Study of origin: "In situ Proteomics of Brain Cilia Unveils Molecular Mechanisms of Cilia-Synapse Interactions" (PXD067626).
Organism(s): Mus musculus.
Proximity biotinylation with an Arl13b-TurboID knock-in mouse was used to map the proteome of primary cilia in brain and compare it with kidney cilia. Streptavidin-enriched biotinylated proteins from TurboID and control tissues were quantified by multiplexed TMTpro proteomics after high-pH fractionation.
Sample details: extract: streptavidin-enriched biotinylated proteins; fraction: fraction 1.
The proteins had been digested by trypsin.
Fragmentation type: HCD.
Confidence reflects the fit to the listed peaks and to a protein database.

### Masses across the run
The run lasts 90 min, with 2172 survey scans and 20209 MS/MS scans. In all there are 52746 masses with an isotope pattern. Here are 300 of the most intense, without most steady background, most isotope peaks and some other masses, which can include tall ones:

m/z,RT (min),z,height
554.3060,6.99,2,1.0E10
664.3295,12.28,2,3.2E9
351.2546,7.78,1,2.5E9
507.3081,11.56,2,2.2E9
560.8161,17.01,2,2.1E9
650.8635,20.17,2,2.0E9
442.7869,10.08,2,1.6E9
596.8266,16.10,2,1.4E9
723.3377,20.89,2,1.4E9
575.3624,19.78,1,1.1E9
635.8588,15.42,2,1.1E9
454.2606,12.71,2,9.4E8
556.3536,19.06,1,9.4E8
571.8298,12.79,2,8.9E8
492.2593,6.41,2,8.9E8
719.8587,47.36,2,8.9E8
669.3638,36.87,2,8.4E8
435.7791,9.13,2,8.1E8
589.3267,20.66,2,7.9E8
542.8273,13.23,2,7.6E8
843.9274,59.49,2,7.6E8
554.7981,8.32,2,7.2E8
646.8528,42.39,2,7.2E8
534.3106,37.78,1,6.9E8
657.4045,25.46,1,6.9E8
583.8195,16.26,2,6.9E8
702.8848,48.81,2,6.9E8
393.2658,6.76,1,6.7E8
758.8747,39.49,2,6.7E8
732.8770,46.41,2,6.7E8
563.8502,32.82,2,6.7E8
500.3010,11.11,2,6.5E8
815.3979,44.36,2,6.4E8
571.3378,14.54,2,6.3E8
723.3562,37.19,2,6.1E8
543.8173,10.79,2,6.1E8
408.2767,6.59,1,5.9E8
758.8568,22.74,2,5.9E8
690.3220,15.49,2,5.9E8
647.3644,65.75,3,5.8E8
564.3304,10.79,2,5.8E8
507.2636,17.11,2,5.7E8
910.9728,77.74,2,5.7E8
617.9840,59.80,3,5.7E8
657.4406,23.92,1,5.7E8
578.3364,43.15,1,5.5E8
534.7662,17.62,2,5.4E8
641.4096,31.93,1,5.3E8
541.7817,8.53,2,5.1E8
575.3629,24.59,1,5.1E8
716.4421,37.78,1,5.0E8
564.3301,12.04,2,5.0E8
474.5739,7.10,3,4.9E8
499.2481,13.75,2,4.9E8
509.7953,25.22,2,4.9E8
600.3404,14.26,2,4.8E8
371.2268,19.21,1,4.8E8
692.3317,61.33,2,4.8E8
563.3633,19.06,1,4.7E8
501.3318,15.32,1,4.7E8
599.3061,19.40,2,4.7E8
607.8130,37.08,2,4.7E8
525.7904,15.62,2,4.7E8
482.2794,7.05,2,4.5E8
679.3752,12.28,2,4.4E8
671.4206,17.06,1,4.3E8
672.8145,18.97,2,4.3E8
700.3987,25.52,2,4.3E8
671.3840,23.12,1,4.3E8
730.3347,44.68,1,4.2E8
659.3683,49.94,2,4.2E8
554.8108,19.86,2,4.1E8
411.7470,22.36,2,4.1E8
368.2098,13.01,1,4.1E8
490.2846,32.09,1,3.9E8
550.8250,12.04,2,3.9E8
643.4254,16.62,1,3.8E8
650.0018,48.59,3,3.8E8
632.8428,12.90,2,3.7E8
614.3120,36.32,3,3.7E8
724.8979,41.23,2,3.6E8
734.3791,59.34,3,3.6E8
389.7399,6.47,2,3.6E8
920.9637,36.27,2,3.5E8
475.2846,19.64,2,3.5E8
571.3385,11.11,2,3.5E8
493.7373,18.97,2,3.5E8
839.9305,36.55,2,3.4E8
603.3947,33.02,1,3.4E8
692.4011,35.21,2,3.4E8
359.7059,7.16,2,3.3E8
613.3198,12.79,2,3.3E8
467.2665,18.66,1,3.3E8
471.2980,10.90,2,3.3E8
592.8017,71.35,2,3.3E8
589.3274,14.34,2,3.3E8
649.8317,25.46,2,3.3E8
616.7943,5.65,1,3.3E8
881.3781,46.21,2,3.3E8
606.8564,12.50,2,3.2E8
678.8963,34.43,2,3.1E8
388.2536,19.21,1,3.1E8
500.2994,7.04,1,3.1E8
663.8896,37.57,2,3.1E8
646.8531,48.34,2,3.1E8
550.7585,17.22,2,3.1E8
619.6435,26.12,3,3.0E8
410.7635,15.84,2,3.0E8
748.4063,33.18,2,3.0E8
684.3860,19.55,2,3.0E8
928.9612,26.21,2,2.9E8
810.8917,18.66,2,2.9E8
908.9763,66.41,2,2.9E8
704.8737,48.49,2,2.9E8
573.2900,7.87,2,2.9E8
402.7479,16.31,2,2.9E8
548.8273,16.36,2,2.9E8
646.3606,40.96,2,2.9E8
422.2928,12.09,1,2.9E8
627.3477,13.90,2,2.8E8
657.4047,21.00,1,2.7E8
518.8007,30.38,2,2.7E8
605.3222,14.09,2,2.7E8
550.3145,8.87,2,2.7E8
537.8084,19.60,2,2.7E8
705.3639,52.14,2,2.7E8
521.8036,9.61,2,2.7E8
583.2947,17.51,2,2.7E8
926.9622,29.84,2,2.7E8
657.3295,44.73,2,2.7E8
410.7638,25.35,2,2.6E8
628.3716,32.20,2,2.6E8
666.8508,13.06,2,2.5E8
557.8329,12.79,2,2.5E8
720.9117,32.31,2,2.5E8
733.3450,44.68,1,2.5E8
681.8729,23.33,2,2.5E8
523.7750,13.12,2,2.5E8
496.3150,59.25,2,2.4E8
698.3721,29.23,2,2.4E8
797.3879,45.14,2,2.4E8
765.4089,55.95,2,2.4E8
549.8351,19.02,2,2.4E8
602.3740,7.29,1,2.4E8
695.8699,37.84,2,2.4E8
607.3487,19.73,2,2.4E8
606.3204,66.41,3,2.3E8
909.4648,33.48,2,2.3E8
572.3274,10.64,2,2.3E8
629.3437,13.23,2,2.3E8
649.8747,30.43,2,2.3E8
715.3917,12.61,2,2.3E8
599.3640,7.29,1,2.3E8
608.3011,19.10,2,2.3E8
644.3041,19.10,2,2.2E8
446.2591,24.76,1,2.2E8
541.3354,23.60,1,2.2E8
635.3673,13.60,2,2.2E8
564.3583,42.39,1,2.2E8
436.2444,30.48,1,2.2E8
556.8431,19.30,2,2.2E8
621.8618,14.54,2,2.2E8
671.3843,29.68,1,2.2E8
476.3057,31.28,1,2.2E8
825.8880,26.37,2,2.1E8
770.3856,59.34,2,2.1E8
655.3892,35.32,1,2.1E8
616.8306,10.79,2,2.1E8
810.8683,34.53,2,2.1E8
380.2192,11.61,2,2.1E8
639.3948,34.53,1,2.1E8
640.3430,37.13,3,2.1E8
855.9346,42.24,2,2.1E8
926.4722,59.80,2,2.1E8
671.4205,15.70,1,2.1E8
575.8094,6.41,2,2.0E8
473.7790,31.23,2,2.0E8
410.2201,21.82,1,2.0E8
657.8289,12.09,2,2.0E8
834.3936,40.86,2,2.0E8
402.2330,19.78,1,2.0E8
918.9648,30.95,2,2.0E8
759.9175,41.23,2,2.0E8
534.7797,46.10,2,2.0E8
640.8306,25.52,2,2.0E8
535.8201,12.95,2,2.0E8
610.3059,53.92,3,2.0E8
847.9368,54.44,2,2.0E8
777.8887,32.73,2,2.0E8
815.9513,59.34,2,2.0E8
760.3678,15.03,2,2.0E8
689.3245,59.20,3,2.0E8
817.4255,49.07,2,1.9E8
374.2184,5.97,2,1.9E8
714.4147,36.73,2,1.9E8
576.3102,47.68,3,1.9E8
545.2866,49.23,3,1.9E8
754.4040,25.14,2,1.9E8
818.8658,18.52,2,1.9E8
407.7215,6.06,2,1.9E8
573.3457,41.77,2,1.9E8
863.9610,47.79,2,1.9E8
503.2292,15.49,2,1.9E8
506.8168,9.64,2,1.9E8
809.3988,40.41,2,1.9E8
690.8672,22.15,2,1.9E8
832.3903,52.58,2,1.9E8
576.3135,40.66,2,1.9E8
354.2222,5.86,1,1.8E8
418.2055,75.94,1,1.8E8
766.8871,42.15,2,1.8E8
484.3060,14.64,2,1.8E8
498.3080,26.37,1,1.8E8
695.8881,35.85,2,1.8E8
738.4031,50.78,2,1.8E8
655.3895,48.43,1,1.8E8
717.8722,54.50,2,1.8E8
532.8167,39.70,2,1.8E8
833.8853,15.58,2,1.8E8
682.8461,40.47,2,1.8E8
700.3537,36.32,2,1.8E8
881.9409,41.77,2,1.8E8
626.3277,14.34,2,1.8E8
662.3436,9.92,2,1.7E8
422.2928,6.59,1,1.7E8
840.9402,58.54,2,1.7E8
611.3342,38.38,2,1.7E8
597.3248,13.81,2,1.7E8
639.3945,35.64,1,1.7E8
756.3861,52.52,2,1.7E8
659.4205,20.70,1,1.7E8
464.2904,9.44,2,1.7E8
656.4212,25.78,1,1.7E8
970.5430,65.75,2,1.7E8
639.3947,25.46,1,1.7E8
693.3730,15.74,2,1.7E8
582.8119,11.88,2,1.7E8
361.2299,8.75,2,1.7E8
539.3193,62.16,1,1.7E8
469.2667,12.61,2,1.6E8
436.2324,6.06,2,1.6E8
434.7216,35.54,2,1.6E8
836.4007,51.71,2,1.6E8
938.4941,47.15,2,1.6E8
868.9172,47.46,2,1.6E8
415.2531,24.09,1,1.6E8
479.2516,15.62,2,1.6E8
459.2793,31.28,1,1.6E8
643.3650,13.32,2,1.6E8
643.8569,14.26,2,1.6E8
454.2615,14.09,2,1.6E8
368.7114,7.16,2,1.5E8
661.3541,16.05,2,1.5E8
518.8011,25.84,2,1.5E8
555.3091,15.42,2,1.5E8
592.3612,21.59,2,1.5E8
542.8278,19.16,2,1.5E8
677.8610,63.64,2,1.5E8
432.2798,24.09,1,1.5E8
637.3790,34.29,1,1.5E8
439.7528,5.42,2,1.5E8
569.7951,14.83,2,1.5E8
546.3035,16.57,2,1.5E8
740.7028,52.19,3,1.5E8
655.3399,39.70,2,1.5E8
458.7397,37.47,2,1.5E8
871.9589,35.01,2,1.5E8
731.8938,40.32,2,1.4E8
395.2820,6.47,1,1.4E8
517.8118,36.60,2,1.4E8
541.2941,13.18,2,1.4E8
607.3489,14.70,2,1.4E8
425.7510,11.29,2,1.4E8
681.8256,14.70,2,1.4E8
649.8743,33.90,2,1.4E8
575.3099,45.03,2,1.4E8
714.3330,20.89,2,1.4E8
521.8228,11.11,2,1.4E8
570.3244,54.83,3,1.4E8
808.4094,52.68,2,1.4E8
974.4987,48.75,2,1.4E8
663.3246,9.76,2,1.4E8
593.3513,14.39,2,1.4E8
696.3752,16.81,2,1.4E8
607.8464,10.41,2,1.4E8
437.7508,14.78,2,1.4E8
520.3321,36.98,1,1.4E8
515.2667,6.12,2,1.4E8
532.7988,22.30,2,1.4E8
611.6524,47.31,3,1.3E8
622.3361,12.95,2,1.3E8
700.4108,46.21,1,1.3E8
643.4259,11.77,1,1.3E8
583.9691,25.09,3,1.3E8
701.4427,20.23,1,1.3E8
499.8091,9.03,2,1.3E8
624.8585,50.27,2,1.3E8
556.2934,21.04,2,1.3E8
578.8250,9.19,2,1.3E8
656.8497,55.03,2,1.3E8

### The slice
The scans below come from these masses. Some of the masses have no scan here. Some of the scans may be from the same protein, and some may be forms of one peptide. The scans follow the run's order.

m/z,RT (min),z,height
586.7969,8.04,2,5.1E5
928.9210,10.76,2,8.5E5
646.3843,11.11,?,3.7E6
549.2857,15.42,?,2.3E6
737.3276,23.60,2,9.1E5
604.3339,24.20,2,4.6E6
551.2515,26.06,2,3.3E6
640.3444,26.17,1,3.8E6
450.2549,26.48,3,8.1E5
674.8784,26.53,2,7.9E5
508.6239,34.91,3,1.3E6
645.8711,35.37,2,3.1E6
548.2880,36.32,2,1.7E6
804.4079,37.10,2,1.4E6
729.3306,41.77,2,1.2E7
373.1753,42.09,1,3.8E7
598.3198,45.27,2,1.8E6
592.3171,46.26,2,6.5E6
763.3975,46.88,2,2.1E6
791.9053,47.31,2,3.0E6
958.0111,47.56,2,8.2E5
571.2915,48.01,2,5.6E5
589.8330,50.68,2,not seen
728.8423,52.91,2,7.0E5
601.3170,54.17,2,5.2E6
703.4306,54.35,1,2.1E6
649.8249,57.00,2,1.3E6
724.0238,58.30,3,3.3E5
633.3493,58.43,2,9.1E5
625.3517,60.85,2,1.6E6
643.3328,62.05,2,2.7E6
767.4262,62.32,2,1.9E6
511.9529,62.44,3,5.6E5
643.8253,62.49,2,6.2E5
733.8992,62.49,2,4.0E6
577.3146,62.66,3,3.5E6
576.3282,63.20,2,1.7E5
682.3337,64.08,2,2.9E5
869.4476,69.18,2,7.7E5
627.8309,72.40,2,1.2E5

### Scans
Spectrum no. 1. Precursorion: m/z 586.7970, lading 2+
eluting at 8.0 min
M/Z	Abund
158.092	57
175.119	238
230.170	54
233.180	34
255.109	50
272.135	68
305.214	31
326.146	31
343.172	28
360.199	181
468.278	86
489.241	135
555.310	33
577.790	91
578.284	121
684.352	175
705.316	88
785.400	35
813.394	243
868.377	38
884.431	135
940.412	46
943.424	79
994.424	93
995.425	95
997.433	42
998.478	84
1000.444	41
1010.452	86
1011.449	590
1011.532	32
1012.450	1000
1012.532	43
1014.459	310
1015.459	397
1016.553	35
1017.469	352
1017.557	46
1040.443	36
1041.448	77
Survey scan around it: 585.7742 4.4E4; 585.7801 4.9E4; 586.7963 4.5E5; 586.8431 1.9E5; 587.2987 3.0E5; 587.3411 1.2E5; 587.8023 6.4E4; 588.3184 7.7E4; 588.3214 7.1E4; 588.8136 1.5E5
Best hit: (tmtpro)-YSEEANR (0.99)
From: ERO1-like protein alpha (Ero1a, Q8R180)
Labelled peaks:
175.119: y1
360.199: y3
489.241: y4
705.316: y6
468.278: b1
555.310: b2
684.352: b3
813.394: b4
884.431: b5
998.478: b6
158.092: y1-NH3
272.135: y2-NH3
343.172: y3-NH3
785.400: a4
577.790: parent-H2O(2+)
578.284: parent-NH3(2+)
305.214: tag ion

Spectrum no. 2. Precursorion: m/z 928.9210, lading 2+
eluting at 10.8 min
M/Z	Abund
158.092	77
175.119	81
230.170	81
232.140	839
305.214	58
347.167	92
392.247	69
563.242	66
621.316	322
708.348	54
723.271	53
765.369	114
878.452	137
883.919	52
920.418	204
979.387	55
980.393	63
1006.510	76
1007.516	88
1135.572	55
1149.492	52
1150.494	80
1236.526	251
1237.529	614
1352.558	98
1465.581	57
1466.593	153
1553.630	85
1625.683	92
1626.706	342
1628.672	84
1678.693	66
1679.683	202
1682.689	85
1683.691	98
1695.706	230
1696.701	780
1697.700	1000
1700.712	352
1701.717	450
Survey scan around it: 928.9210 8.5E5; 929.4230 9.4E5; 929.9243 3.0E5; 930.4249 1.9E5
Best hit: (tmtpro)-SNDSGIQQC(cam)SEDGR (0.99)
From: Arf-GAP with coiled-coil, ANK repeat and PH domain-containing protein 2 (Acap2, Q6ZQK5)
Labelled peaks:
175.119: y1
232.140: y2
347.167: y3
563.242: y5
723.271: y6
979.387: y8
1149.492: y10
1236.526: y11
392.247: b1
621.316: b3
708.348: b4
765.369: b5
878.452: b6
1006.510: b7
158.092: y1-NH3
305.214: tag ion
980.393: y8 M+1
1007.516: b7 M+1

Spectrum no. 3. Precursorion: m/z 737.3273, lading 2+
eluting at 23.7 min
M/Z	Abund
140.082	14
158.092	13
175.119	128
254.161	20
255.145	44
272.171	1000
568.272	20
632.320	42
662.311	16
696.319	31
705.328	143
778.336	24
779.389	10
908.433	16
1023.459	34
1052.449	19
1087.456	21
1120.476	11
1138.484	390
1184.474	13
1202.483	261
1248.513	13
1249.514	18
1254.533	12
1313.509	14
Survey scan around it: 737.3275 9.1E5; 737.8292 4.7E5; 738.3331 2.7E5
Best hit: (tmtpro)-M(ox)EDFEDDPR (0.99)
From: WD repeat-containing protein 13 (Wdr13, Q91V09)
Labelled peaks:
175.119: y1
272.171: y2
778.336: y6
696.319: b3
1087.456: b6
1202.483: b7
158.092: y1-NH3
254.161: y2-H2O
255.145: y2-NH3
632.320: b3-CH4SO
779.389: b4-CH4SO
908.433: b5-CH4SO
1023.459: b6-CH4SO
1138.484: b7-CH4SO
1184.474: b7-H2O
705.328: parent-CH4SO(2+)

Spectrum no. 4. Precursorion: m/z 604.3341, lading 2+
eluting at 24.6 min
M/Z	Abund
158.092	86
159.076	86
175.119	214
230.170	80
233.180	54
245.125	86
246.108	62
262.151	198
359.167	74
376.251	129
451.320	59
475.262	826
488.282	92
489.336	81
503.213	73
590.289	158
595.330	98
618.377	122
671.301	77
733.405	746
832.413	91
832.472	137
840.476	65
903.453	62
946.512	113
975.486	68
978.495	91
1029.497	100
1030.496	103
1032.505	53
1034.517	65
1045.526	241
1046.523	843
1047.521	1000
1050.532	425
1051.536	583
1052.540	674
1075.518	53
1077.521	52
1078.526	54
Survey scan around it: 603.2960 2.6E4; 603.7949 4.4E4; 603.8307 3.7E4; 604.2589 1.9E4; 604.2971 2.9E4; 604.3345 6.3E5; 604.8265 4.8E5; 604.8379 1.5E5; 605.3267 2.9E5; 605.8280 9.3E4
Best hit: (tmtpro)-ALEDVNSR (0.99)
From: Gamma-aminobutyric acid type B receptor subunit 1 (Gabbr1, Q9WV18)
Labelled peaks:
175.119: y1
262.151: y2
475.262: y4
590.289: y5
832.413: y7
376.251: b1
489.336: b2
618.377: b3
733.405: b4
832.472: b5
946.512: b6
158.092: y1-NH3
245.125: y2-NH3
359.167: y3-NH3
595.330: parent-H2O(2+)

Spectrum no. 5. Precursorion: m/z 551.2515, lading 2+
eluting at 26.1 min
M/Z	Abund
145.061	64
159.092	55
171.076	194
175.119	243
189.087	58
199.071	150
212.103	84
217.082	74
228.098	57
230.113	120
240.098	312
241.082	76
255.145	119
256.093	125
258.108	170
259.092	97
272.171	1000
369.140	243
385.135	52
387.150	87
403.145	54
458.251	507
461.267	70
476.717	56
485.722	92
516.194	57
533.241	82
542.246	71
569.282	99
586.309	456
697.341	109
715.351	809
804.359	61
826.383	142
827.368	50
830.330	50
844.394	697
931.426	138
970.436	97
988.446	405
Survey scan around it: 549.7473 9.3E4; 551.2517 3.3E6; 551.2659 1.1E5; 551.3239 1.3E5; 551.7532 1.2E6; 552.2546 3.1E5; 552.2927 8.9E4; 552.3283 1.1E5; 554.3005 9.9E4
Best hit: (ac)-AGSEEQWPR (0.99)
From: Tetratricopeptide repeat protein 39C (Ttc39c, Q8VE09)
Labelled peaks:
175.119: y1
272.171: y2
458.251: y3
586.309: y4
715.351: y5
844.394: y6
931.426: y7
988.446: y8
171.076: b2
258.108: b3
387.150: b4
516.194: b5
830.330: b7
255.145: y2-NH3
569.282: y4-NH3
697.341: y5-H2O
826.383: y6-H2O
827.368: y6-NH3
970.436: y8-H2O
485.722: y8-H2O(2+)
240.098: b3-H2O
369.140: b4-H2O
230.113: a3
542.246: parent-H2O(2+)
145.061: internal GS
189.087: internal SE-CO
199.071: internal SE-H2O
217.082: internal SE
241.082: internal EE-H2O
259.092: internal EE
403.145: internal GSEE
159.092: immonium W

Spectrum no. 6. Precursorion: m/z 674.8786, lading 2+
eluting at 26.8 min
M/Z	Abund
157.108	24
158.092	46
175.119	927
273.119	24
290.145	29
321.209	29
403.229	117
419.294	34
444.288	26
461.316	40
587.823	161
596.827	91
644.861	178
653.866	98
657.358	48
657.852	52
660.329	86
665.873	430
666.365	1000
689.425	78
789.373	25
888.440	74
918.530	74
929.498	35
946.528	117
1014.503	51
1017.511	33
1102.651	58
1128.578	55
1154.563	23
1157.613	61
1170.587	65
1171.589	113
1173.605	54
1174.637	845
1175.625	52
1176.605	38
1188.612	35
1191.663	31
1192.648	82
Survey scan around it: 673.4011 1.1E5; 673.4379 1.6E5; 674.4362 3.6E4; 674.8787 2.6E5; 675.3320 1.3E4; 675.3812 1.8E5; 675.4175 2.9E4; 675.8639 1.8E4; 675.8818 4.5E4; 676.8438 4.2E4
Best hit: (tmtpro)-RVEQELDR (0.99)
From: N-acylglucosamine 2-epimerase (Renbp, P82343)
Labelled peaks:
175.119: y1
290.145: y2
403.229: y3
660.329: y5
789.373: y6
888.440: y7
461.316: b1
689.425: b3
946.528: b5
1174.637: b7
587.823: b7(2+)
157.108: y1-H2O
158.092: y1-NH3
273.119: y2-NH3
929.498: b5-NH3
1157.613: b7-NH3
918.530: a5
665.873: parent-H2O(2+)
666.365: parent-NH3(2+)

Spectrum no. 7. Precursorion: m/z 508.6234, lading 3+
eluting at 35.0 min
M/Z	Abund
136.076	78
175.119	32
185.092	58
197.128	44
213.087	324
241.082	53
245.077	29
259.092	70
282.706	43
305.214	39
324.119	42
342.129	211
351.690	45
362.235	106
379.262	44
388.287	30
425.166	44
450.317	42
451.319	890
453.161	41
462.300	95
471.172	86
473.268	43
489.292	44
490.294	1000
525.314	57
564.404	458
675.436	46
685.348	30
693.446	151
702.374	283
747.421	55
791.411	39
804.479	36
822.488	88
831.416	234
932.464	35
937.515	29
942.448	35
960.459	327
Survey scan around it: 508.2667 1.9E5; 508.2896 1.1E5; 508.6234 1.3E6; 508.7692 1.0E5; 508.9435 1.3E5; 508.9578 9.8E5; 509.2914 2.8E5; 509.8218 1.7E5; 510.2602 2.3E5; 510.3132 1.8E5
Best hit: (tmtpro)-GQPDEELK(tmtpro) (0.90)
Labelled peaks:
451.319: y1
564.404: y2
282.706: y2(2+)
693.446: y3
822.488: y4
937.515: y5
362.235: b1
490.294: b2
702.374: b4
831.416: b5
960.459: b6
675.436: y3-H2O
804.479: y4-H2O
473.268: b2-NH3
685.348: b4-NH3
942.448: b6-H2O
462.300: a2
932.464: a6
185.092: internal PD-CO
213.087: internal PD
241.082: internal EE-H2O
245.077: internal DE
259.092: internal EE
324.119: internal PDE-H2O
342.129: internal PDE
471.172: internal PDEE
305.214: tag ion

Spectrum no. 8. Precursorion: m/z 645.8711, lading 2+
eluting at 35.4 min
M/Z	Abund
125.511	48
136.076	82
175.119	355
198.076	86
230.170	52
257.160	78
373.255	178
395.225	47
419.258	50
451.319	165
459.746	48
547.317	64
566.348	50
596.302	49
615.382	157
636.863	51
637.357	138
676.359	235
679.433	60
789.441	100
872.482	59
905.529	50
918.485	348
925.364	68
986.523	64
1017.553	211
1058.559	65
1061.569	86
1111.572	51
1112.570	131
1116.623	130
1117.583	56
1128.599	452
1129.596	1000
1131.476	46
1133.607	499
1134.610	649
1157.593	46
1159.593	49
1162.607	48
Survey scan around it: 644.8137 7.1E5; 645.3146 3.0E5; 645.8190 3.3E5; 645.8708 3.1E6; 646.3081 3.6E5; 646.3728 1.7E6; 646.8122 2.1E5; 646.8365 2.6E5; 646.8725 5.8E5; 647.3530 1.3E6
Best hit: (tmtpro)-NQELEVVR (0.99)
From: Dynactin subunit 1 (Dctn1, O08788)
Labelled peaks:
175.119: y1
373.255: y3
615.382: y5
872.482: y7
419.258: b1
547.317: b2
676.359: b3
789.441: b4
918.485: b5
1017.553: b6
1116.623: b7
257.160: y2-NH3
636.863: parent-H2O(2+)
637.357: parent-NH3(2+)

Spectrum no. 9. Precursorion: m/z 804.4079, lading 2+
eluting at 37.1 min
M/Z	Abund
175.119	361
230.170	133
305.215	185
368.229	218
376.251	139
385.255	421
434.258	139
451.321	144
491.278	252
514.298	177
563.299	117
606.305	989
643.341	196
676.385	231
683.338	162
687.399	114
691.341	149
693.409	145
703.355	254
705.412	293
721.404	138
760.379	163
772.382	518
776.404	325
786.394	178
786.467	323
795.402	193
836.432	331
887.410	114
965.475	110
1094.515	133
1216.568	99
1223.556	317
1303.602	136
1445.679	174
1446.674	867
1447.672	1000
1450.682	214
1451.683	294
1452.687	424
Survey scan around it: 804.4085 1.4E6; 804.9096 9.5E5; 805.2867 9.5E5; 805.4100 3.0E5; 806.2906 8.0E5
Best hit: (tmtpro)-SSLEDEEEPIR (0.99)
From: G-protein coupled receptor-associated sorting protein 1 (Gprasp1, Q5U4C1)
Labelled peaks:
175.119: y1
385.255: y3
514.298: y4
643.341: y5
772.382: y6
887.410: y7
1216.568: y10
721.404: b4
836.432: b5
965.475: b6
1094.515: b7
1223.556: b8
368.229: y3-NH3
693.409: a4
795.402: parent-H2O(2+)
305.215: tag ion

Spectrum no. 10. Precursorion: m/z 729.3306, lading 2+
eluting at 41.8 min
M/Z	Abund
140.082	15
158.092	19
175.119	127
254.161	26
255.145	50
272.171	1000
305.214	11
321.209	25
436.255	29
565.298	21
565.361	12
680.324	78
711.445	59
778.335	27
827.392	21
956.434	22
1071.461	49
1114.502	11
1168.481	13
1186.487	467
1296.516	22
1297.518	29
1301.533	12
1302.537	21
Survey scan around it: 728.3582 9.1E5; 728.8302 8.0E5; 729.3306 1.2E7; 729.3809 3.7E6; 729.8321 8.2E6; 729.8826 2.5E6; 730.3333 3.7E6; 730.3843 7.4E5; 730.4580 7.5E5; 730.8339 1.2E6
Relative to scan 3, this peptide measures about 15.99 Da lighter. Shared peaks include scan 3's y1, y2 and y6. Moved by the same mass: scan 3's b3 to 680.324, b6 to 1071.461, b7 to 1186.487.
Best hit: (tmtpro)-MEDFEDDPR (0.99)
From: WD repeat-containing protein 13 (Wdr13, Q91V09)
Labelled peaks:
175.119: y1
272.171: y2
778.335: y6
436.255: b1
565.298: b2
680.324: b3
827.392: b4
956.434: b5
1071.461: b6
1186.487: b7
158.092: y1-NH3
254.161: y2-H2O
255.145: y2-NH3
1168.481: b7-H2O
305.214: tag ion

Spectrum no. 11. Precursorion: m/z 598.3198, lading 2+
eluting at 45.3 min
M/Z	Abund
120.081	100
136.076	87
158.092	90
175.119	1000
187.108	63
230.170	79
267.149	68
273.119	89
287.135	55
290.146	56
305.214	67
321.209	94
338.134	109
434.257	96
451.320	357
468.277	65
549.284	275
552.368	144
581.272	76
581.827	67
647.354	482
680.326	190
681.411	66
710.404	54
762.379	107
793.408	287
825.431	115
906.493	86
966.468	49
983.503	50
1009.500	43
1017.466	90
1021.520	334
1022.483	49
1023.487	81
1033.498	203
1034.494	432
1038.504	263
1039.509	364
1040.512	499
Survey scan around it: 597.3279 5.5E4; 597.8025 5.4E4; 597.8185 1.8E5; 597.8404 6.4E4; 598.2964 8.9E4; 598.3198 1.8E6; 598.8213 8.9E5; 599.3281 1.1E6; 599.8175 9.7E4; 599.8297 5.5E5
Best hit: (tmtpro)-EDMLIDR (0.99)
From: Sodium channel protein type 1 subunit alpha (Scn1a, A2APX8)
Labelled peaks:
175.119: y1
290.146: y2
647.354: y5
762.379: y6
434.257: b1
549.284: b2
680.326: b3
793.408: b4
906.493: b5
1021.520: b6
158.092: y1-NH3
273.119: y2-NH3
305.214: tag ion

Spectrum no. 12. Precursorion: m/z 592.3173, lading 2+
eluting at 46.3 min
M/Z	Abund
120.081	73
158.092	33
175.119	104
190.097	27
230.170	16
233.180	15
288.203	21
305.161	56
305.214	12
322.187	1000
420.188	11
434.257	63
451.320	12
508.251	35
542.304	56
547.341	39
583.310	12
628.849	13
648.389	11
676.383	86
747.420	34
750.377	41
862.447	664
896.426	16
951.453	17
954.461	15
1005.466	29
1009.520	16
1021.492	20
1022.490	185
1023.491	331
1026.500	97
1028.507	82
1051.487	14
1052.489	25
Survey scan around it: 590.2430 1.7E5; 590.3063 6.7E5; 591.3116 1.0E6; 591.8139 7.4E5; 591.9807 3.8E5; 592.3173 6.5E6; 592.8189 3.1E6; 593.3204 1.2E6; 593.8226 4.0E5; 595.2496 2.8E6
Best hit: (tmtpro)-ELEADFR (0.99)
From: Conserved oligomeric Golgi complex subunit 4 (Cog4, Q8R1U1)
Labelled peaks:
175.119: y1
322.187: y2
508.251: y4
750.377: y6
434.257: b1
547.341: b2
676.383: b3
747.420: b4
862.447: b5
1009.520: b6
158.092: y1-NH3
305.161: y2-NH3
420.188: y3-NH3
648.389: a3
583.310: parent-H2O(2+)
120.081: immonium F
305.214: tag ion

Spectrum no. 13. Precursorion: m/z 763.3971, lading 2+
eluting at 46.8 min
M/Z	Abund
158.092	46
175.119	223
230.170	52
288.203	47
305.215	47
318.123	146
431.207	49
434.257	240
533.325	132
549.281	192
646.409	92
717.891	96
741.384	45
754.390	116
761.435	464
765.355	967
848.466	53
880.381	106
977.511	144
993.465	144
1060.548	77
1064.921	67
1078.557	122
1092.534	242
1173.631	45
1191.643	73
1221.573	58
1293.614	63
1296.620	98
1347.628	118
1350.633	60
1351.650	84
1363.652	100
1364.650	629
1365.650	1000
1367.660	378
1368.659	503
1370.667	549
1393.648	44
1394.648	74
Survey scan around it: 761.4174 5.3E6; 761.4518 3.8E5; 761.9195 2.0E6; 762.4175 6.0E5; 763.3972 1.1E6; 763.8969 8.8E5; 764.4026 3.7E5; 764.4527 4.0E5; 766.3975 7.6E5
Best hit: (tmtpro)-EVLDSETLC(cam)R (0.99)
From: Serine/threonine-protein kinase STK11 (Stk11, Q9WTK7)
Labelled peaks:
175.119: y1
549.281: y4
765.355: y6
880.381: y7
993.465: y8
1092.534: y9
434.257: b1
533.325: b2
646.409: b3
761.435: b4
848.466: b5
977.511: b6
1078.557: b7
1191.643: b8
158.092: y1-NH3
318.123: y2-NH3
431.207: y3-NH3
1060.548: b7-H2O
1173.631: b8-H2O
754.390: parent-H2O(2+)
305.215: tag ion

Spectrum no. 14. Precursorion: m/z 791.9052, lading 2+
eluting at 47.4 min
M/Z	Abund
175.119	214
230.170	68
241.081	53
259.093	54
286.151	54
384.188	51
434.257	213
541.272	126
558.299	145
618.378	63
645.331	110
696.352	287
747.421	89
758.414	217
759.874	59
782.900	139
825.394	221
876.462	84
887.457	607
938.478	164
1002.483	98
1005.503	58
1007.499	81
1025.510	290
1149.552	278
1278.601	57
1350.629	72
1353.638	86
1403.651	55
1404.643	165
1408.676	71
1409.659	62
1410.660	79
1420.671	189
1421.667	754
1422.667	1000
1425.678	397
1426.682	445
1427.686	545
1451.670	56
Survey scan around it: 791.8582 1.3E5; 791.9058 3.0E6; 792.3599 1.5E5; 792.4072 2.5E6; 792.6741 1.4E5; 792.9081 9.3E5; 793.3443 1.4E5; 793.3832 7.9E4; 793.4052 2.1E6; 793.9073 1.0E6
Best hit: (tmtpro)-EFDELSPSAQR (0.99)
From: Sarcoplasmic/endoplasmic reticulum calcium ATPase 2 (Atp2a2, O55143)
Labelled peaks:
175.119: y1
558.299: y5
645.331: y6
758.414: y7
887.457: y8
1002.483: y9
1149.552: y10
434.257: b1
696.352: b3
825.394: b4
938.478: b5
1025.510: b6
286.151: y2-NH3
541.272: y5-NH3
1007.499: b6-H2O
782.900: parent-H2O(2+)
384.188: internal PSAQ

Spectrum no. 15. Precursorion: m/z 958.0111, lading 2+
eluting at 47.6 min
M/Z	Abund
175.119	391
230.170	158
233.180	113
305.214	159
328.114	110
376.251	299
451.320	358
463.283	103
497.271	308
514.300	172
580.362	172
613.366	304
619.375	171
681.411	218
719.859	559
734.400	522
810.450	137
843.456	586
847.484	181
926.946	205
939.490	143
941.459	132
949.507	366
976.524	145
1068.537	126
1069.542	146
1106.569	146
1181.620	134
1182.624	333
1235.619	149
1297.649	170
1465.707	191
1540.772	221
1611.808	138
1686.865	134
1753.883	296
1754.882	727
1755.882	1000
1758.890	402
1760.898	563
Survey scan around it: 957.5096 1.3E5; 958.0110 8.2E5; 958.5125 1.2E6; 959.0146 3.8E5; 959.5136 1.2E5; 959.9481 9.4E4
Best hit: (tmtpro)-ASGVDIEEETEK(tmtpro) (0.99)
From: NFX1-type zinc finger-containing protein 1 (Znfx1, Q8R151)
Labelled peaks:
451.320: y1
580.362: y2
681.411: y3
810.450: y4
939.490: y5
1068.537: y6
1181.620: y7
376.251: b1
463.283: b2
619.375: b4
734.400: b5
847.484: b6
976.524: b7
305.214: tag ion
1069.542: y6 M+1

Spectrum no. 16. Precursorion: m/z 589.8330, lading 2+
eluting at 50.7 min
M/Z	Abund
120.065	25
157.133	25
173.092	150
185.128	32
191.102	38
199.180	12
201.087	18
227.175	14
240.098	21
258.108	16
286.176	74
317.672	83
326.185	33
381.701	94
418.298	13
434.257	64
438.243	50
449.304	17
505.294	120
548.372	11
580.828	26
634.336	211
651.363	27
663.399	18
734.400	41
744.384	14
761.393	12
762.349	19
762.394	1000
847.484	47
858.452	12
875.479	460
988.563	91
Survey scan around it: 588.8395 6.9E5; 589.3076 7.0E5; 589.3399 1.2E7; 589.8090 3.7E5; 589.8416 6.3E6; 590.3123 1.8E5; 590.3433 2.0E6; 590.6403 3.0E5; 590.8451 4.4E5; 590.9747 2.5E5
Best hit: (tmtpro)-EAEQILAT (0.99)
From: Mediator of RNA polymerase II transcription subunit 4 (Med4, Q9CQA5)
Labelled peaks:
120.065: y1
191.102: y2
434.257: b1
505.294: b2
634.336: b3
762.394: b4
875.479: b5
988.563: b6
173.092: y2-H2O
286.176: y3-H2O
744.384: b4-H2O
858.452: b5-NH3
734.400: a4
847.484: a5
580.828: parent-H2O(2+)
157.133: internal LA-CO
185.128: internal LA
199.180: internal IL-CO
201.087: internal AE
227.175: internal IL
240.098: internal EQ-H2O
258.108: internal EQ

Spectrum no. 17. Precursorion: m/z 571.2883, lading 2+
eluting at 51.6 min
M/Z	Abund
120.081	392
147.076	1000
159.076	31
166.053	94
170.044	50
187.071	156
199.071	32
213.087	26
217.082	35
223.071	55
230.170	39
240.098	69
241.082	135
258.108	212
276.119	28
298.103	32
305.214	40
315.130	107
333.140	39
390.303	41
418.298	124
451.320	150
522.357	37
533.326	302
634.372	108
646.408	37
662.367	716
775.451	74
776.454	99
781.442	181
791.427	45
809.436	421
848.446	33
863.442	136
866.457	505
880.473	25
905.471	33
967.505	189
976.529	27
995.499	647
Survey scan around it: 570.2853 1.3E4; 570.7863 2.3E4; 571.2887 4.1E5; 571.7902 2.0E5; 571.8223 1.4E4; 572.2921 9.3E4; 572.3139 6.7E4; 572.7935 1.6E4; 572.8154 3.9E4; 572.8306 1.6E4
Best hit: (tmtpro)-LDEFGEQ (0.99)
From: Sarcoplasmic/endoplasmic reticulum calcium ATPase 2 (Atp2a2, O55143) (or a close relative)
Labelled peaks:
147.076: y1
276.119: y2
333.140: y3
418.298: b1
533.326: b2
662.367: b3
809.436: b4
866.457: b5
995.499: b6
258.108: y2-H2O
315.130: y3-H2O
791.427: b4-H2O
848.446: b5-H2O
390.303: a1
634.372: a3
781.442: a4
967.505: a6
159.076: internal GE-CO
187.071: internal GE
120.081: immonium F
305.214: tag ion

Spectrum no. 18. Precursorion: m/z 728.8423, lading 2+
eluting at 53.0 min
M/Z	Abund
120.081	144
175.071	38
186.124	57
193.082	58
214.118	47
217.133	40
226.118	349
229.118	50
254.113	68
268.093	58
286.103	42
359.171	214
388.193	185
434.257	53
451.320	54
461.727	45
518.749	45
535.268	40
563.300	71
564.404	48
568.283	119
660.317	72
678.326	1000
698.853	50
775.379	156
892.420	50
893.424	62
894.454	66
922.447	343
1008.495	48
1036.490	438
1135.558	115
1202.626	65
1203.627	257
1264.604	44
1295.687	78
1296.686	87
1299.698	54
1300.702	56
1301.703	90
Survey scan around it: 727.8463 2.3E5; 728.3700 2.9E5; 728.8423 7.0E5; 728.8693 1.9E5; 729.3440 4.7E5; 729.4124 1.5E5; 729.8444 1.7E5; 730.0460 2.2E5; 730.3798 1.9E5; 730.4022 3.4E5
Best hit: (tmtpro)-EEDPFNVESS (0.99)
From: Epidermal growth factor receptor substrate 15 (Eps15, P42567)
Labelled peaks:
193.082: y2
434.257: b1
563.300: b2
678.326: b3
775.379: b4
922.447: b5
1036.490: b6
1135.558: b7
1264.604: b8
175.071: y2-H2O
660.317: b3-H2O
894.454: a5
1008.495: a6
186.124: internal NV-CO
214.118: internal NV
229.118: internal VE
359.171: internal PFN
120.081: immonium F

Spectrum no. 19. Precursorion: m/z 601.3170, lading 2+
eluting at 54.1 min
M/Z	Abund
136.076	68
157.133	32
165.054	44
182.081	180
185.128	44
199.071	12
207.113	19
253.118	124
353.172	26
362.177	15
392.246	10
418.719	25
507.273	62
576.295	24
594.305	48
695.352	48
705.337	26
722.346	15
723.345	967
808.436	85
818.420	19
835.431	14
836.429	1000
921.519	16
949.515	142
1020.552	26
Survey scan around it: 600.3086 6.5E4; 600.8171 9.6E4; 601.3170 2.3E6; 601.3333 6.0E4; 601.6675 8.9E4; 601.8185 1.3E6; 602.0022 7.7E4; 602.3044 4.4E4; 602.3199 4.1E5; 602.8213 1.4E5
Best hit: (tmtpro)-SDSEIIAY (0.99)
From: General vesicular transport factor p115 (Uso1, Q9Z1Z0)
Labelled peaks:
182.081: y1
253.118: y2
392.246: b1
507.273: b2
594.305: b3
723.345: b4
836.429: b5
949.515: b6
1020.552: b7
576.295: b3-H2O
705.337: b4-H2O
818.420: b5-H2O
695.352: a4
808.436: a5
921.519: a6
157.133: internal IA-CO
185.128: internal IA
136.076: immonium Y

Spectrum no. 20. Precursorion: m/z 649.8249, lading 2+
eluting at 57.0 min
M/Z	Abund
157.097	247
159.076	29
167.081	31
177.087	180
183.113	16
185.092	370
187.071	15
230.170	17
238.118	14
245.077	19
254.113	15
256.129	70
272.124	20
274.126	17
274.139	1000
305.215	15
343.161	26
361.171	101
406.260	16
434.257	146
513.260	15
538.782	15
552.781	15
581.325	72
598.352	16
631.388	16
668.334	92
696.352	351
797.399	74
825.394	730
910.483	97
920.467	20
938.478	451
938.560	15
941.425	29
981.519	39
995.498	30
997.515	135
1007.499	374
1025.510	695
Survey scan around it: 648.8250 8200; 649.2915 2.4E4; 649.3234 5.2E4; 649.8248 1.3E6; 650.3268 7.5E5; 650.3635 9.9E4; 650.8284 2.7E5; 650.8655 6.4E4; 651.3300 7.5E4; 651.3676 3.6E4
Relative to scan 14, the neutral mass is about 284.16 Da lighter. Shared peaks include scan 14's b1, b3, b4, b5 and b6. Moved by the same mass: that scan's y5 to 274.139 (y3 here), y6 to 361.171 (y4 here).
Best hit: (tmtpro)-EFDELSPSA (0.99)
From: Sarcoplasmic/endoplasmic reticulum calcium ATPase 2 (Atp2a2, O55143)
Labelled peaks:
177.087: y2
274.139: y3
361.171: y4
434.257: b1
581.325: b2
696.352: b3
825.394: b4
938.478: b5
1025.510: b6
159.076: y2-H2O
256.129: y3-H2O
343.161: y4-H2O
920.467: b5-H2O
1007.499: b6-H2O
406.260: a1
797.399: a4
910.483: a5
997.515: a6
157.097: internal SP-CO
167.081: internal SP-H2O
185.092: internal SP
245.077: internal DE
254.113: internal SPS-H2O
272.124: internal SPS
305.215: tag ion

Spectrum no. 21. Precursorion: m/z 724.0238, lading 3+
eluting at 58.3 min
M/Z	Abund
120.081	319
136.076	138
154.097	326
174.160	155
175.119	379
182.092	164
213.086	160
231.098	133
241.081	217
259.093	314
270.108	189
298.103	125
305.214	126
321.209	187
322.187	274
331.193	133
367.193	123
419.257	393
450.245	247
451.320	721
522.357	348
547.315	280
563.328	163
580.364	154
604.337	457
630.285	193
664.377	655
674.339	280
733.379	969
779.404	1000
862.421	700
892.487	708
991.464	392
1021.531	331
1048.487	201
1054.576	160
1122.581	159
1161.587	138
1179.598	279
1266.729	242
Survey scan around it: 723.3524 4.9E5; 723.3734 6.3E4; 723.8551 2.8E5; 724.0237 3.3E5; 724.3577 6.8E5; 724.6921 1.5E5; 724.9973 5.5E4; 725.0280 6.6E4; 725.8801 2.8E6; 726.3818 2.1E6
Best hit: (tmtpro)-NQGEEEGTEIDTLQFR (0.99)
From: DNA-directed RNA polymerases I and III subunit RPAC1 (Polr1c, P52432)
Labelled peaks:
175.119: y1
322.187: y2
450.245: y3
563.328: y4
664.377: y5
779.404: y6
892.487: y7
1021.531: y8
1122.581: y9
1179.598: y10
419.257: b1
547.315: b2
604.337: b3
733.379: b4
862.421: b5
991.464: b6
1048.487: b7
1161.587: y10-H2O
213.086: internal TE-H2O
231.098: internal TE
241.081: internal EE-H2O
259.093: internal EE
120.081: immonium F
305.214: tag ion

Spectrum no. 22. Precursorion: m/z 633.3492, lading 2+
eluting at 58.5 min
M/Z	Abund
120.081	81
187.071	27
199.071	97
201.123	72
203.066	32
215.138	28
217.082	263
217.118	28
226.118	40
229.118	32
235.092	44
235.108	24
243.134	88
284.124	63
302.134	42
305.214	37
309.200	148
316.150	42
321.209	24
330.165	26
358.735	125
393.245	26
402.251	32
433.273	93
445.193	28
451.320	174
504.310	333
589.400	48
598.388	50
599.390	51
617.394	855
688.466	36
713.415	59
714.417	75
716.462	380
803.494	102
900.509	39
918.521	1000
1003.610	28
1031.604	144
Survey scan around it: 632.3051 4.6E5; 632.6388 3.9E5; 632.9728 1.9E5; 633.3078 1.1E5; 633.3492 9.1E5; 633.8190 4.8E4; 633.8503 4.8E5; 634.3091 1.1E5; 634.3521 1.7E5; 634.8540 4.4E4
Best hit: (tmtpro)-QALVSDLES (0.99)
From: Tripartite motif-containing protein 3 (Trim3, Q9R1R2)
Labelled peaks:
235.092: y2
433.273: b1
504.310: b2
617.394: b3
716.462: b4
803.494: b5
918.521: b6
1031.604: b7
217.082: y2-H2O
330.165: y3-H2O
445.193: y4-H2O
900.509: b6-H2O
589.400: a3
688.466: a4
1003.610: a7
201.123: internal DL-CO
203.066: internal SD
215.138: internal LE-CO
229.118: internal DL
243.134: internal LE
284.124: internal VSD-H2O
302.134: internal VSD
316.150: internal SDL
305.214: tag ion

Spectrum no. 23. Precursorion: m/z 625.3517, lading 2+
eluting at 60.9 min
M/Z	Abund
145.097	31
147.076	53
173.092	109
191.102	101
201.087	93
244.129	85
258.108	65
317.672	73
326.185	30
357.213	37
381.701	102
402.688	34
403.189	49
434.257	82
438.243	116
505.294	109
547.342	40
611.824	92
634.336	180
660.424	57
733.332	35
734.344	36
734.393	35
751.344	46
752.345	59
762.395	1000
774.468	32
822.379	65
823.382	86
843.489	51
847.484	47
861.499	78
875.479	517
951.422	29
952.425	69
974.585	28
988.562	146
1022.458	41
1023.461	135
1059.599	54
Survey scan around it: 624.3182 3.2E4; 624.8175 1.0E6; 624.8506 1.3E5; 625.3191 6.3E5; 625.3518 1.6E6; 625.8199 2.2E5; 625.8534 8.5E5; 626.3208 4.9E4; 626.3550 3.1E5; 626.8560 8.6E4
Against scan 16, this peptide measures about 71.04 Da heavier. The peaks in common include that scan's b1, b2, b3, b4, b5 and b6. Shifted by that mass: that scan's y1 to 191.102 (y2 here).
Best hit: (tmtpro)-EAEQILATA (0.99)
From: Mediator of RNA polymerase II transcription subunit 4 (Med4, Q9CQA5)
Labelled peaks:
191.102: y2
434.257: b1
505.294: b2
634.336: b3
762.395: b4
875.479: b5
988.562: b6
1059.599: b7
173.092: y2-H2O
244.129: y3-H2O
357.213: y4-H2O
847.484: a5
201.087: internal AE
258.108: internal EQ

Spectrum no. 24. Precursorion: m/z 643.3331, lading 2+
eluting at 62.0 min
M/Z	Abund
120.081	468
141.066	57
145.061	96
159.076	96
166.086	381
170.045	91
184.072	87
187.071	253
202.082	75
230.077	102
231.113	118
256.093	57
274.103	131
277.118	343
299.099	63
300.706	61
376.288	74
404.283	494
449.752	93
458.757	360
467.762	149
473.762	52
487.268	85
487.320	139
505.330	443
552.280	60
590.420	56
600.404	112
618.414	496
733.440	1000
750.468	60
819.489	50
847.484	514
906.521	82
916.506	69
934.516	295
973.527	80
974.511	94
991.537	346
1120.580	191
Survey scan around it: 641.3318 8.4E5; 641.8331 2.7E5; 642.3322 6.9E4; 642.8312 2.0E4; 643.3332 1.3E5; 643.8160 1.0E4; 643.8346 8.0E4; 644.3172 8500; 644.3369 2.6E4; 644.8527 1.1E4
Best hit: (tmtpro)-VTLDNSGEF (0.99)
From: Endonuclease domain-containing 1 protein (Endod1, Q8C522)
Labelled peaks:
166.086: y1
404.283: b1
505.330: b2
618.414: b3
733.440: b4
847.484: b5
934.516: b6
991.537: b7
1120.580: b8
277.118: y2-H2O
487.320: b2-H2O
600.404: b3-H2O
916.506: b6-H2O
973.527: b7-H2O
974.511: b7-NH3
376.288: a1
590.420: a3
819.489: a5
906.521: a6
145.061: internal SG
159.076: internal GE-CO
184.072: internal NS-H2O
187.071: internal GE
202.082: internal NS
230.077: internal DN
256.093: internal SGE-H2O
274.103: internal SGE
120.081: immonium F

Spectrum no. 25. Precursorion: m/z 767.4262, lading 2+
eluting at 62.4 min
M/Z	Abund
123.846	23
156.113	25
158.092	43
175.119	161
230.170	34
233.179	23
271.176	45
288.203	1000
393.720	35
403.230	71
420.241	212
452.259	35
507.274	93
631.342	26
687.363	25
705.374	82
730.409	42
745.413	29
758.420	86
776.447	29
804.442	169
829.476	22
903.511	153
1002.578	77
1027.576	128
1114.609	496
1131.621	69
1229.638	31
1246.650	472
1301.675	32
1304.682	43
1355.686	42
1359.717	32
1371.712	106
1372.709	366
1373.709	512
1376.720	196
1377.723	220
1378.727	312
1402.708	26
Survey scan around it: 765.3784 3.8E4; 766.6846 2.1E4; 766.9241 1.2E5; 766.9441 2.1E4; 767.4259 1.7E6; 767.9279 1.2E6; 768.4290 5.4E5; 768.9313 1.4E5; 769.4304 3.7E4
Best hit: (tmtpro)-DSPTVVVEDLR (0.99)
From: Arf-GAP with coiled-coil, ANK repeat and PH domain-containing protein 2 (Acap2, Q6ZQK5)
Labelled peaks:
175.119: y1
288.203: y2
403.230: y3
631.342: y5
730.409: y6
829.476: y7
1027.576: y9
1114.609: y10
420.241: b1
507.274: b2
705.374: b4
804.442: b5
903.511: b6
1002.578: b7
1131.621: b8
1246.650: b9
158.092: y1-NH3
271.176: y2-NH3
687.363: b4-H2O
776.447: a5
758.420: parent-H2O(2+)

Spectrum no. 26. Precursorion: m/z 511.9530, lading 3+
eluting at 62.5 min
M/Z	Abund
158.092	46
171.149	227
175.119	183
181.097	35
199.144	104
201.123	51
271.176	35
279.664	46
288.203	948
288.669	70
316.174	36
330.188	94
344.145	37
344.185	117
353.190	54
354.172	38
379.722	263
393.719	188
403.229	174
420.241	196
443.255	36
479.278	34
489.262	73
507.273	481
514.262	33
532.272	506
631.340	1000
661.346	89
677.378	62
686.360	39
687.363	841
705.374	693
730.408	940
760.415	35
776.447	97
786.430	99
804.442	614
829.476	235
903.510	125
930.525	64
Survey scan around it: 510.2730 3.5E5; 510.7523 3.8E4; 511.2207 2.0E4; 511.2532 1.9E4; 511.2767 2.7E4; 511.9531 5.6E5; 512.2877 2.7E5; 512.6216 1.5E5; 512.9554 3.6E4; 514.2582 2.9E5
The same neutral mass as scan 25, at another charge and at about the same time. The peaks in common include scan 25's b5, b6, y1, y2, y3, y5, y6 and y7.
Best hit: (tmtpro)-DSPTVVVEDLR (0.99)
From: Arf-GAP with coiled-coil, ANK repeat and PH domain-containing protein 2 (Acap2, Q6ZQK5)
Labelled peaks:
175.119: y1
288.203: y2
403.229: y3
532.272: y4
631.340: y5
316.174: y5(2+)
730.408: y6
829.476: y7
930.525: y8
420.241: b1
507.273: b2
705.374: b4
804.442: b5
903.510: b6
158.092: y1-NH3
271.176: y2-NH3
514.262: y4-H2O
489.262: b2-H2O
687.363: b4-H2O
786.430: b5-H2O
479.278: a2
677.378: a4
776.447: a5
171.149: internal VV-CO
199.144: internal VV
201.123: internal TV
344.145: internal VED

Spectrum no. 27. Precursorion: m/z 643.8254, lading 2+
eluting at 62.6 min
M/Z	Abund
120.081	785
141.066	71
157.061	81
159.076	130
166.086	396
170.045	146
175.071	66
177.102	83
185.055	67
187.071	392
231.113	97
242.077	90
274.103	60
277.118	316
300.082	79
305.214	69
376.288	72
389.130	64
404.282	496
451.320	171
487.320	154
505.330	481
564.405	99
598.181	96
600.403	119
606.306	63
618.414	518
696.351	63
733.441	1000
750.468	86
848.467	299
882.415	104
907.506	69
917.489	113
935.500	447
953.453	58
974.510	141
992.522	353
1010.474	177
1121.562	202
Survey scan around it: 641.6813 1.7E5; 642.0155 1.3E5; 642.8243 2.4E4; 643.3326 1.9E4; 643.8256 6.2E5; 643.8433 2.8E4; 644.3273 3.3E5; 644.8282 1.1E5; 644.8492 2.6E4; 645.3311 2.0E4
Compared with scan 24, the neutral mass is about 0.98 Da heavier. The peaks in common include that scan's b1, b2, b3, b4 and y1. Moved by the same mass: scan 24's b5 to 848.467, b6 to 935.500, b7 to 992.522, b8 to 1121.562.
Best hit: (tmtpro)-VTLDN(deam)SGEF (0.99)
From: Endonuclease domain-containing 1 protein (Endod1, Q8C522)
Labelled peaks:
166.086: y1
404.282: b1
505.330: b2
618.414: b3
733.441: b4
848.467: b5
935.500: b6
992.522: b7
1121.562: b8
277.118: y2-H2O
487.320: b2-H2O
600.403: b3-H2O
917.489: b6-H2O
974.510: b7-H2O
376.288: a1
907.506: a6
159.076: internal GE-CO
187.071: internal GE
274.103: internal SGE
389.130: internal N(deam)SGE
120.081: immonium F
305.214: tag ion

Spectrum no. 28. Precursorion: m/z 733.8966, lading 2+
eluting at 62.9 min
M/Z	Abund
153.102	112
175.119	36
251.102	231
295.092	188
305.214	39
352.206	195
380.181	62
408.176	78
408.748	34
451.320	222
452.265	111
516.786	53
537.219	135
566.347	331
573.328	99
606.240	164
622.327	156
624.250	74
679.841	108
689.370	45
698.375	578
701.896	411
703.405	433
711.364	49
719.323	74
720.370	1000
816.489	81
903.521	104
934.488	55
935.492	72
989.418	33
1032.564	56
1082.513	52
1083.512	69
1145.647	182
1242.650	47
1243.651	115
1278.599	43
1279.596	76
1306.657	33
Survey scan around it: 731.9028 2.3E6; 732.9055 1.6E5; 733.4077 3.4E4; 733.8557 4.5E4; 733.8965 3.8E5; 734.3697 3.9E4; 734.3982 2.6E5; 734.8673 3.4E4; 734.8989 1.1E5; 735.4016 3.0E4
Best hit: not identified

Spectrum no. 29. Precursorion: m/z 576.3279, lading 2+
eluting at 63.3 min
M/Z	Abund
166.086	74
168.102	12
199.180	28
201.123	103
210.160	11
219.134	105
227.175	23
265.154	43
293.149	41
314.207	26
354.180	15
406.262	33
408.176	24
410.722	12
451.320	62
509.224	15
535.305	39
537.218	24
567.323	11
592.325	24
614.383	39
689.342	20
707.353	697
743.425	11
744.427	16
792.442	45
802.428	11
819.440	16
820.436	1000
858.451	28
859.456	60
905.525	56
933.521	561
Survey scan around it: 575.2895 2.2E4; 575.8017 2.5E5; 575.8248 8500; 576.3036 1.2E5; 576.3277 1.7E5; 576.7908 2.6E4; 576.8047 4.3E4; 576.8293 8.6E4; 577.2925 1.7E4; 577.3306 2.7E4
Best hit: (tmtpro)-TEGDLLLS (0.99)
From: Tripartite motif-containing protein 3 (Trim3, Q9R1R2)
Labelled peaks:
219.134: y2
406.262: b1
535.305: b2
592.325: b3
707.353: b4
820.436: b5
933.521: b6
201.123: y2-H2O
314.207: y3-H2O
689.342: b4-H2O
802.428: b5-H2O
792.442: a5
905.525: a6
567.323: parent-H2O(2+)
199.180: internal LL-CO
227.175: internal LL

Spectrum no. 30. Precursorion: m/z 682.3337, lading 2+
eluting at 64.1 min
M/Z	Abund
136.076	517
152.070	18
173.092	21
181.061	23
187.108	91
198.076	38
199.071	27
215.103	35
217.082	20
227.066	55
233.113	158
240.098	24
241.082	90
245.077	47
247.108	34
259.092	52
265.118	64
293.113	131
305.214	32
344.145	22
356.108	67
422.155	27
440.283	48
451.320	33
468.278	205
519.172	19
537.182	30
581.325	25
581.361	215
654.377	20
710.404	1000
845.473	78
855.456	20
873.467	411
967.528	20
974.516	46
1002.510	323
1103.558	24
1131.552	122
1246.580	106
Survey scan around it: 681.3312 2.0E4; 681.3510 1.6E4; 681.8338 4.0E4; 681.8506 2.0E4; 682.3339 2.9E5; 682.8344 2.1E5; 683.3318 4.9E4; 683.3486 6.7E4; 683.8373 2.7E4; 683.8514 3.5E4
Best hit: (tmtpro)-YLEYEEDV (0.98)
From: E3 ubiquitin-protein ligase Trim36 (Trim36, Q80WG7)
Labelled peaks:
233.113: y2
468.278: b1
581.361: b2
710.404: b3
873.467: b4
1002.510: b5
1131.552: b6
1246.580: b7
215.103: y2-H2O
344.145: y3-H2O
855.456: b4-H2O
440.283: a1
845.473: a4
974.516: a5
1103.558: a6
217.082: internal ED-CO
227.066: internal ED-H2O
241.082: internal EE-H2O
245.077: internal ED
259.092: internal EE
265.118: internal EY-CO
293.113: internal EY
422.155: internal EYE
537.182: internal YEED
136.076: immonium Y
305.214: tag ion

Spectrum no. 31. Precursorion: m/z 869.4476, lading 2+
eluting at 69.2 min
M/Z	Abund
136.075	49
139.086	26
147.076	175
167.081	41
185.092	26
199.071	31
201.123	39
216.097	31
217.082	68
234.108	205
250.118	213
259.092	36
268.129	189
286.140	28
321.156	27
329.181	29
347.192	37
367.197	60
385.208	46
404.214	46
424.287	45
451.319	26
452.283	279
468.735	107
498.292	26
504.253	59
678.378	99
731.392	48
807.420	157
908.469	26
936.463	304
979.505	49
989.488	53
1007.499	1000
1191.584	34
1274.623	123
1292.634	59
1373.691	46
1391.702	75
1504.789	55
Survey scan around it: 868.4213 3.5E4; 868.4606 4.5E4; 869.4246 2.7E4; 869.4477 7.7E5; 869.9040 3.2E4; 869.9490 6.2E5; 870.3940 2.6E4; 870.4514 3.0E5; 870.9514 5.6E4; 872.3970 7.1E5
Best hit: (tmtpro)-FPEEEAPSTVLSQ (0.99)
From: Dolichyl-diphosphooligosaccharide--protein glycosyltransferase subunit 2 (Rpn2, Q9DBG6)
Labelled peaks:
147.076: y1
234.108: y2
347.192: y3
731.392: y7
452.283: b1
678.378: b3
807.420: b4
936.463: b5
1007.499: b6
1191.584: b8
1292.634: b9
1391.702: b10
1504.789: b11
216.097: y2-H2O
217.082: y2-NH3
329.181: y3-H2O
989.488: b6-H2O
1274.623: b9-H2O
1373.691: b10-H2O
424.287: a1
908.469: a5
979.505: a6
167.081: internal PS-H2O
185.092: internal PS
201.123: internal TV
259.092: internal EE
268.129: internal PST-H2O
286.140: internal PST
385.208: internal PSTV
498.292: internal PSTVL

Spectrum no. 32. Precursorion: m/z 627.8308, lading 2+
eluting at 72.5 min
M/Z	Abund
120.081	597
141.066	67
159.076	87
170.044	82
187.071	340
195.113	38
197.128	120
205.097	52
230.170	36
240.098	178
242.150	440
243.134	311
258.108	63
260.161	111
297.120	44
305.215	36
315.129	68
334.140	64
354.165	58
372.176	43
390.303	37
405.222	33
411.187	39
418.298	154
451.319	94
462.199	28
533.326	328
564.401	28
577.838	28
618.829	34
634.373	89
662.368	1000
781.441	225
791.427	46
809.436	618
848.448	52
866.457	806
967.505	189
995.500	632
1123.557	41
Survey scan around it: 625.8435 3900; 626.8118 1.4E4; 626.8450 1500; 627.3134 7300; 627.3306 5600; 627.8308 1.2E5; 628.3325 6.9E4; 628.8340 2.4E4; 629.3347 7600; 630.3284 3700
Relative to scan 17, this peptide measures about 113.08 Da heavier. Shared peaks include that scan's b1, b2, b3, b4, b5 and b6. Moved by the same mass: that scan's y1 to 260.161 (y2 here).
Best hit: (tmtpro)-LDEFGEQL (0.99)
From: Sarcoplasmic/endoplasmic reticulum calcium ATPase 2 (Atp2a2, O55143) (or a close relative)
Labelled peaks:
260.161: y2
418.298: b1
533.326: b2
662.368: b3
809.436: b4
866.457: b5
995.500: b6
1123.557: b7
242.150: y2-H2O
243.134: y2-NH3
372.176: y3-NH3
791.427: b4-H2O
848.448: b5-H2O
390.303: a1
634.373: a3
781.441: a4
967.505: a6
618.829: parent-H2O(2+)
159.076: internal GE-CO
187.071: internal GE
205.097: internal FG
240.098: internal EQ-H2O
258.108: internal EQ
297.120: internal GEQ-H2O
315.129: internal GEQ
334.140: internal EFG
462.199: internal FGEQ
120.081: immonium F
305.215: tag ion

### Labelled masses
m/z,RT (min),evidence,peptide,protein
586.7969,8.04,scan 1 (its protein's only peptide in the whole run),(tmtpro)-YSEEANR,Ero1a (rests on one peptide)
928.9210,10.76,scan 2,(tmtpro)-SNDSGIQQC(cam)SEDGR,Acap2
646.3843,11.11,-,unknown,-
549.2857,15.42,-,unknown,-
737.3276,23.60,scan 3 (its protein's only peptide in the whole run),(tmtpro)-M(ox)EDFEDDPR,Wdr13 (rests on one peptide)
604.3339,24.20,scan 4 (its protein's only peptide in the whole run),(tmtpro)-ALEDVNSR,Gabbr1 (rests on one peptide)
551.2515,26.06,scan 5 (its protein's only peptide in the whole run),(ac)-AGSEEQWPR,Ttc39c (rests on one peptide)
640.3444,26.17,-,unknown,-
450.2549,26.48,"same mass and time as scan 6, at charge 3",(tmtpro)-RVEQELDR,Renbp
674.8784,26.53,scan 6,(tmtpro)-RVEQELDR,Renbp
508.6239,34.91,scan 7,(tmtpro)-GQPDEELK(tmtpro),-
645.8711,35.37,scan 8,(tmtpro)-NQELEVVR,Dctn1
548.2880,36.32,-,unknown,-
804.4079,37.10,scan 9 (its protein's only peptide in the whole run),(tmtpro)-SSLEDEEEPIR,Gprasp1 (rests on one peptide)
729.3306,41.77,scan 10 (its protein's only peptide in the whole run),(tmtpro)-MEDFEDDPR,Wdr13 (rests on one peptide)
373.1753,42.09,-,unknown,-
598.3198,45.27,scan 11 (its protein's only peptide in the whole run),(tmtpro)-EDMLIDR,Scn1a (rests on one peptide)
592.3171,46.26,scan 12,(tmtpro)-ELEADFR,Cog4
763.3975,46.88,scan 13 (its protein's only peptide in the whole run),(tmtpro)-EVLDSETLC(cam)R,Stk11 (rests on one peptide)
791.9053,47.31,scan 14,(tmtpro)-EFDELSPSAQR,Atp2a2
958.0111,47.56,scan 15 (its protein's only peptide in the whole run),(tmtpro)-ASGVDIEEETEK(tmtpro),Znfx1 (rests on one peptide)
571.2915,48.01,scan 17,(tmtpro)-LDEFGEQ,Atp2a2 (or a close relative)
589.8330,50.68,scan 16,(tmtpro)-EAEQILAT,Med4
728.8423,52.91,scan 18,(tmtpro)-EEDPFNVESS,Eps15
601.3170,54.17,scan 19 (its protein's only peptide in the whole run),(tmtpro)-SDSEIIAY,Uso1 (rests on one peptide)
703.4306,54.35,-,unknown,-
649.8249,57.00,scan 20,(tmtpro)-EFDELSPSA,Atp2a2
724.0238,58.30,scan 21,(tmtpro)-NQGEEEGTEIDTLQFR,Polr1c
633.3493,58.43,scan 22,(tmtpro)-QALVSDLES,Trim3
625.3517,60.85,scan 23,(tmtpro)-EAEQILATA,Med4
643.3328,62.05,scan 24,(tmtpro)-VTLDNSGEF,Endod1
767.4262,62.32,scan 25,(tmtpro)-DSPTVVVEDLR,Acap2
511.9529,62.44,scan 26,(tmtpro)-DSPTVVVEDLR,Acap2
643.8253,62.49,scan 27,(tmtpro)-VTLDN(deam)SGEF,Endod1
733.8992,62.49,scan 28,unknown,-
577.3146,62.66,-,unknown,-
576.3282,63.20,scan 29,(tmtpro)-TEGDLLLS,Trim3
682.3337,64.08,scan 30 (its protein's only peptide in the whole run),(tmtpro)-YLEYEEDV,Trim36 (rests on one peptide)
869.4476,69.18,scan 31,(tmtpro)-FPEEEAPSTVLSQ,Rpn2
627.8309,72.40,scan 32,(tmtpro)-LDEFGEQL,Atp2a2 (or a close relative)

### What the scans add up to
- Scans 2, 25 and 26: 2 peptides of Arf-GAP with coiled-coil, ANK repeat and PH domain-containing protein 2 (Acap2, Q6ZQK5). These scans cover residues 304-314 and 552-565 of its 770 residues.
- Scans 14, 17, 20 and 32: 4 peptides of Sarcoplasmic/endoplasmic reticulum calcium ATPase 2 (Atp2a2, O55143). These scans cover residues 253-260 and 656-666 of its 1044 residues. 2 of the peptides could also come from a close relative.
- Scans 16 and 23: 2 peptides of Mediator of RNA polymerase II transcription subunit 4 (Med4, Q9CQA5). These scans cover residues 116-124 of its 270 residues.
- Scans 22 and 29: 2 peptides of Tripartite motif-containing protein 3 (Trim3, Q9R1R2). These scans cover residues 217-225 and 394-401 of its 744 residues.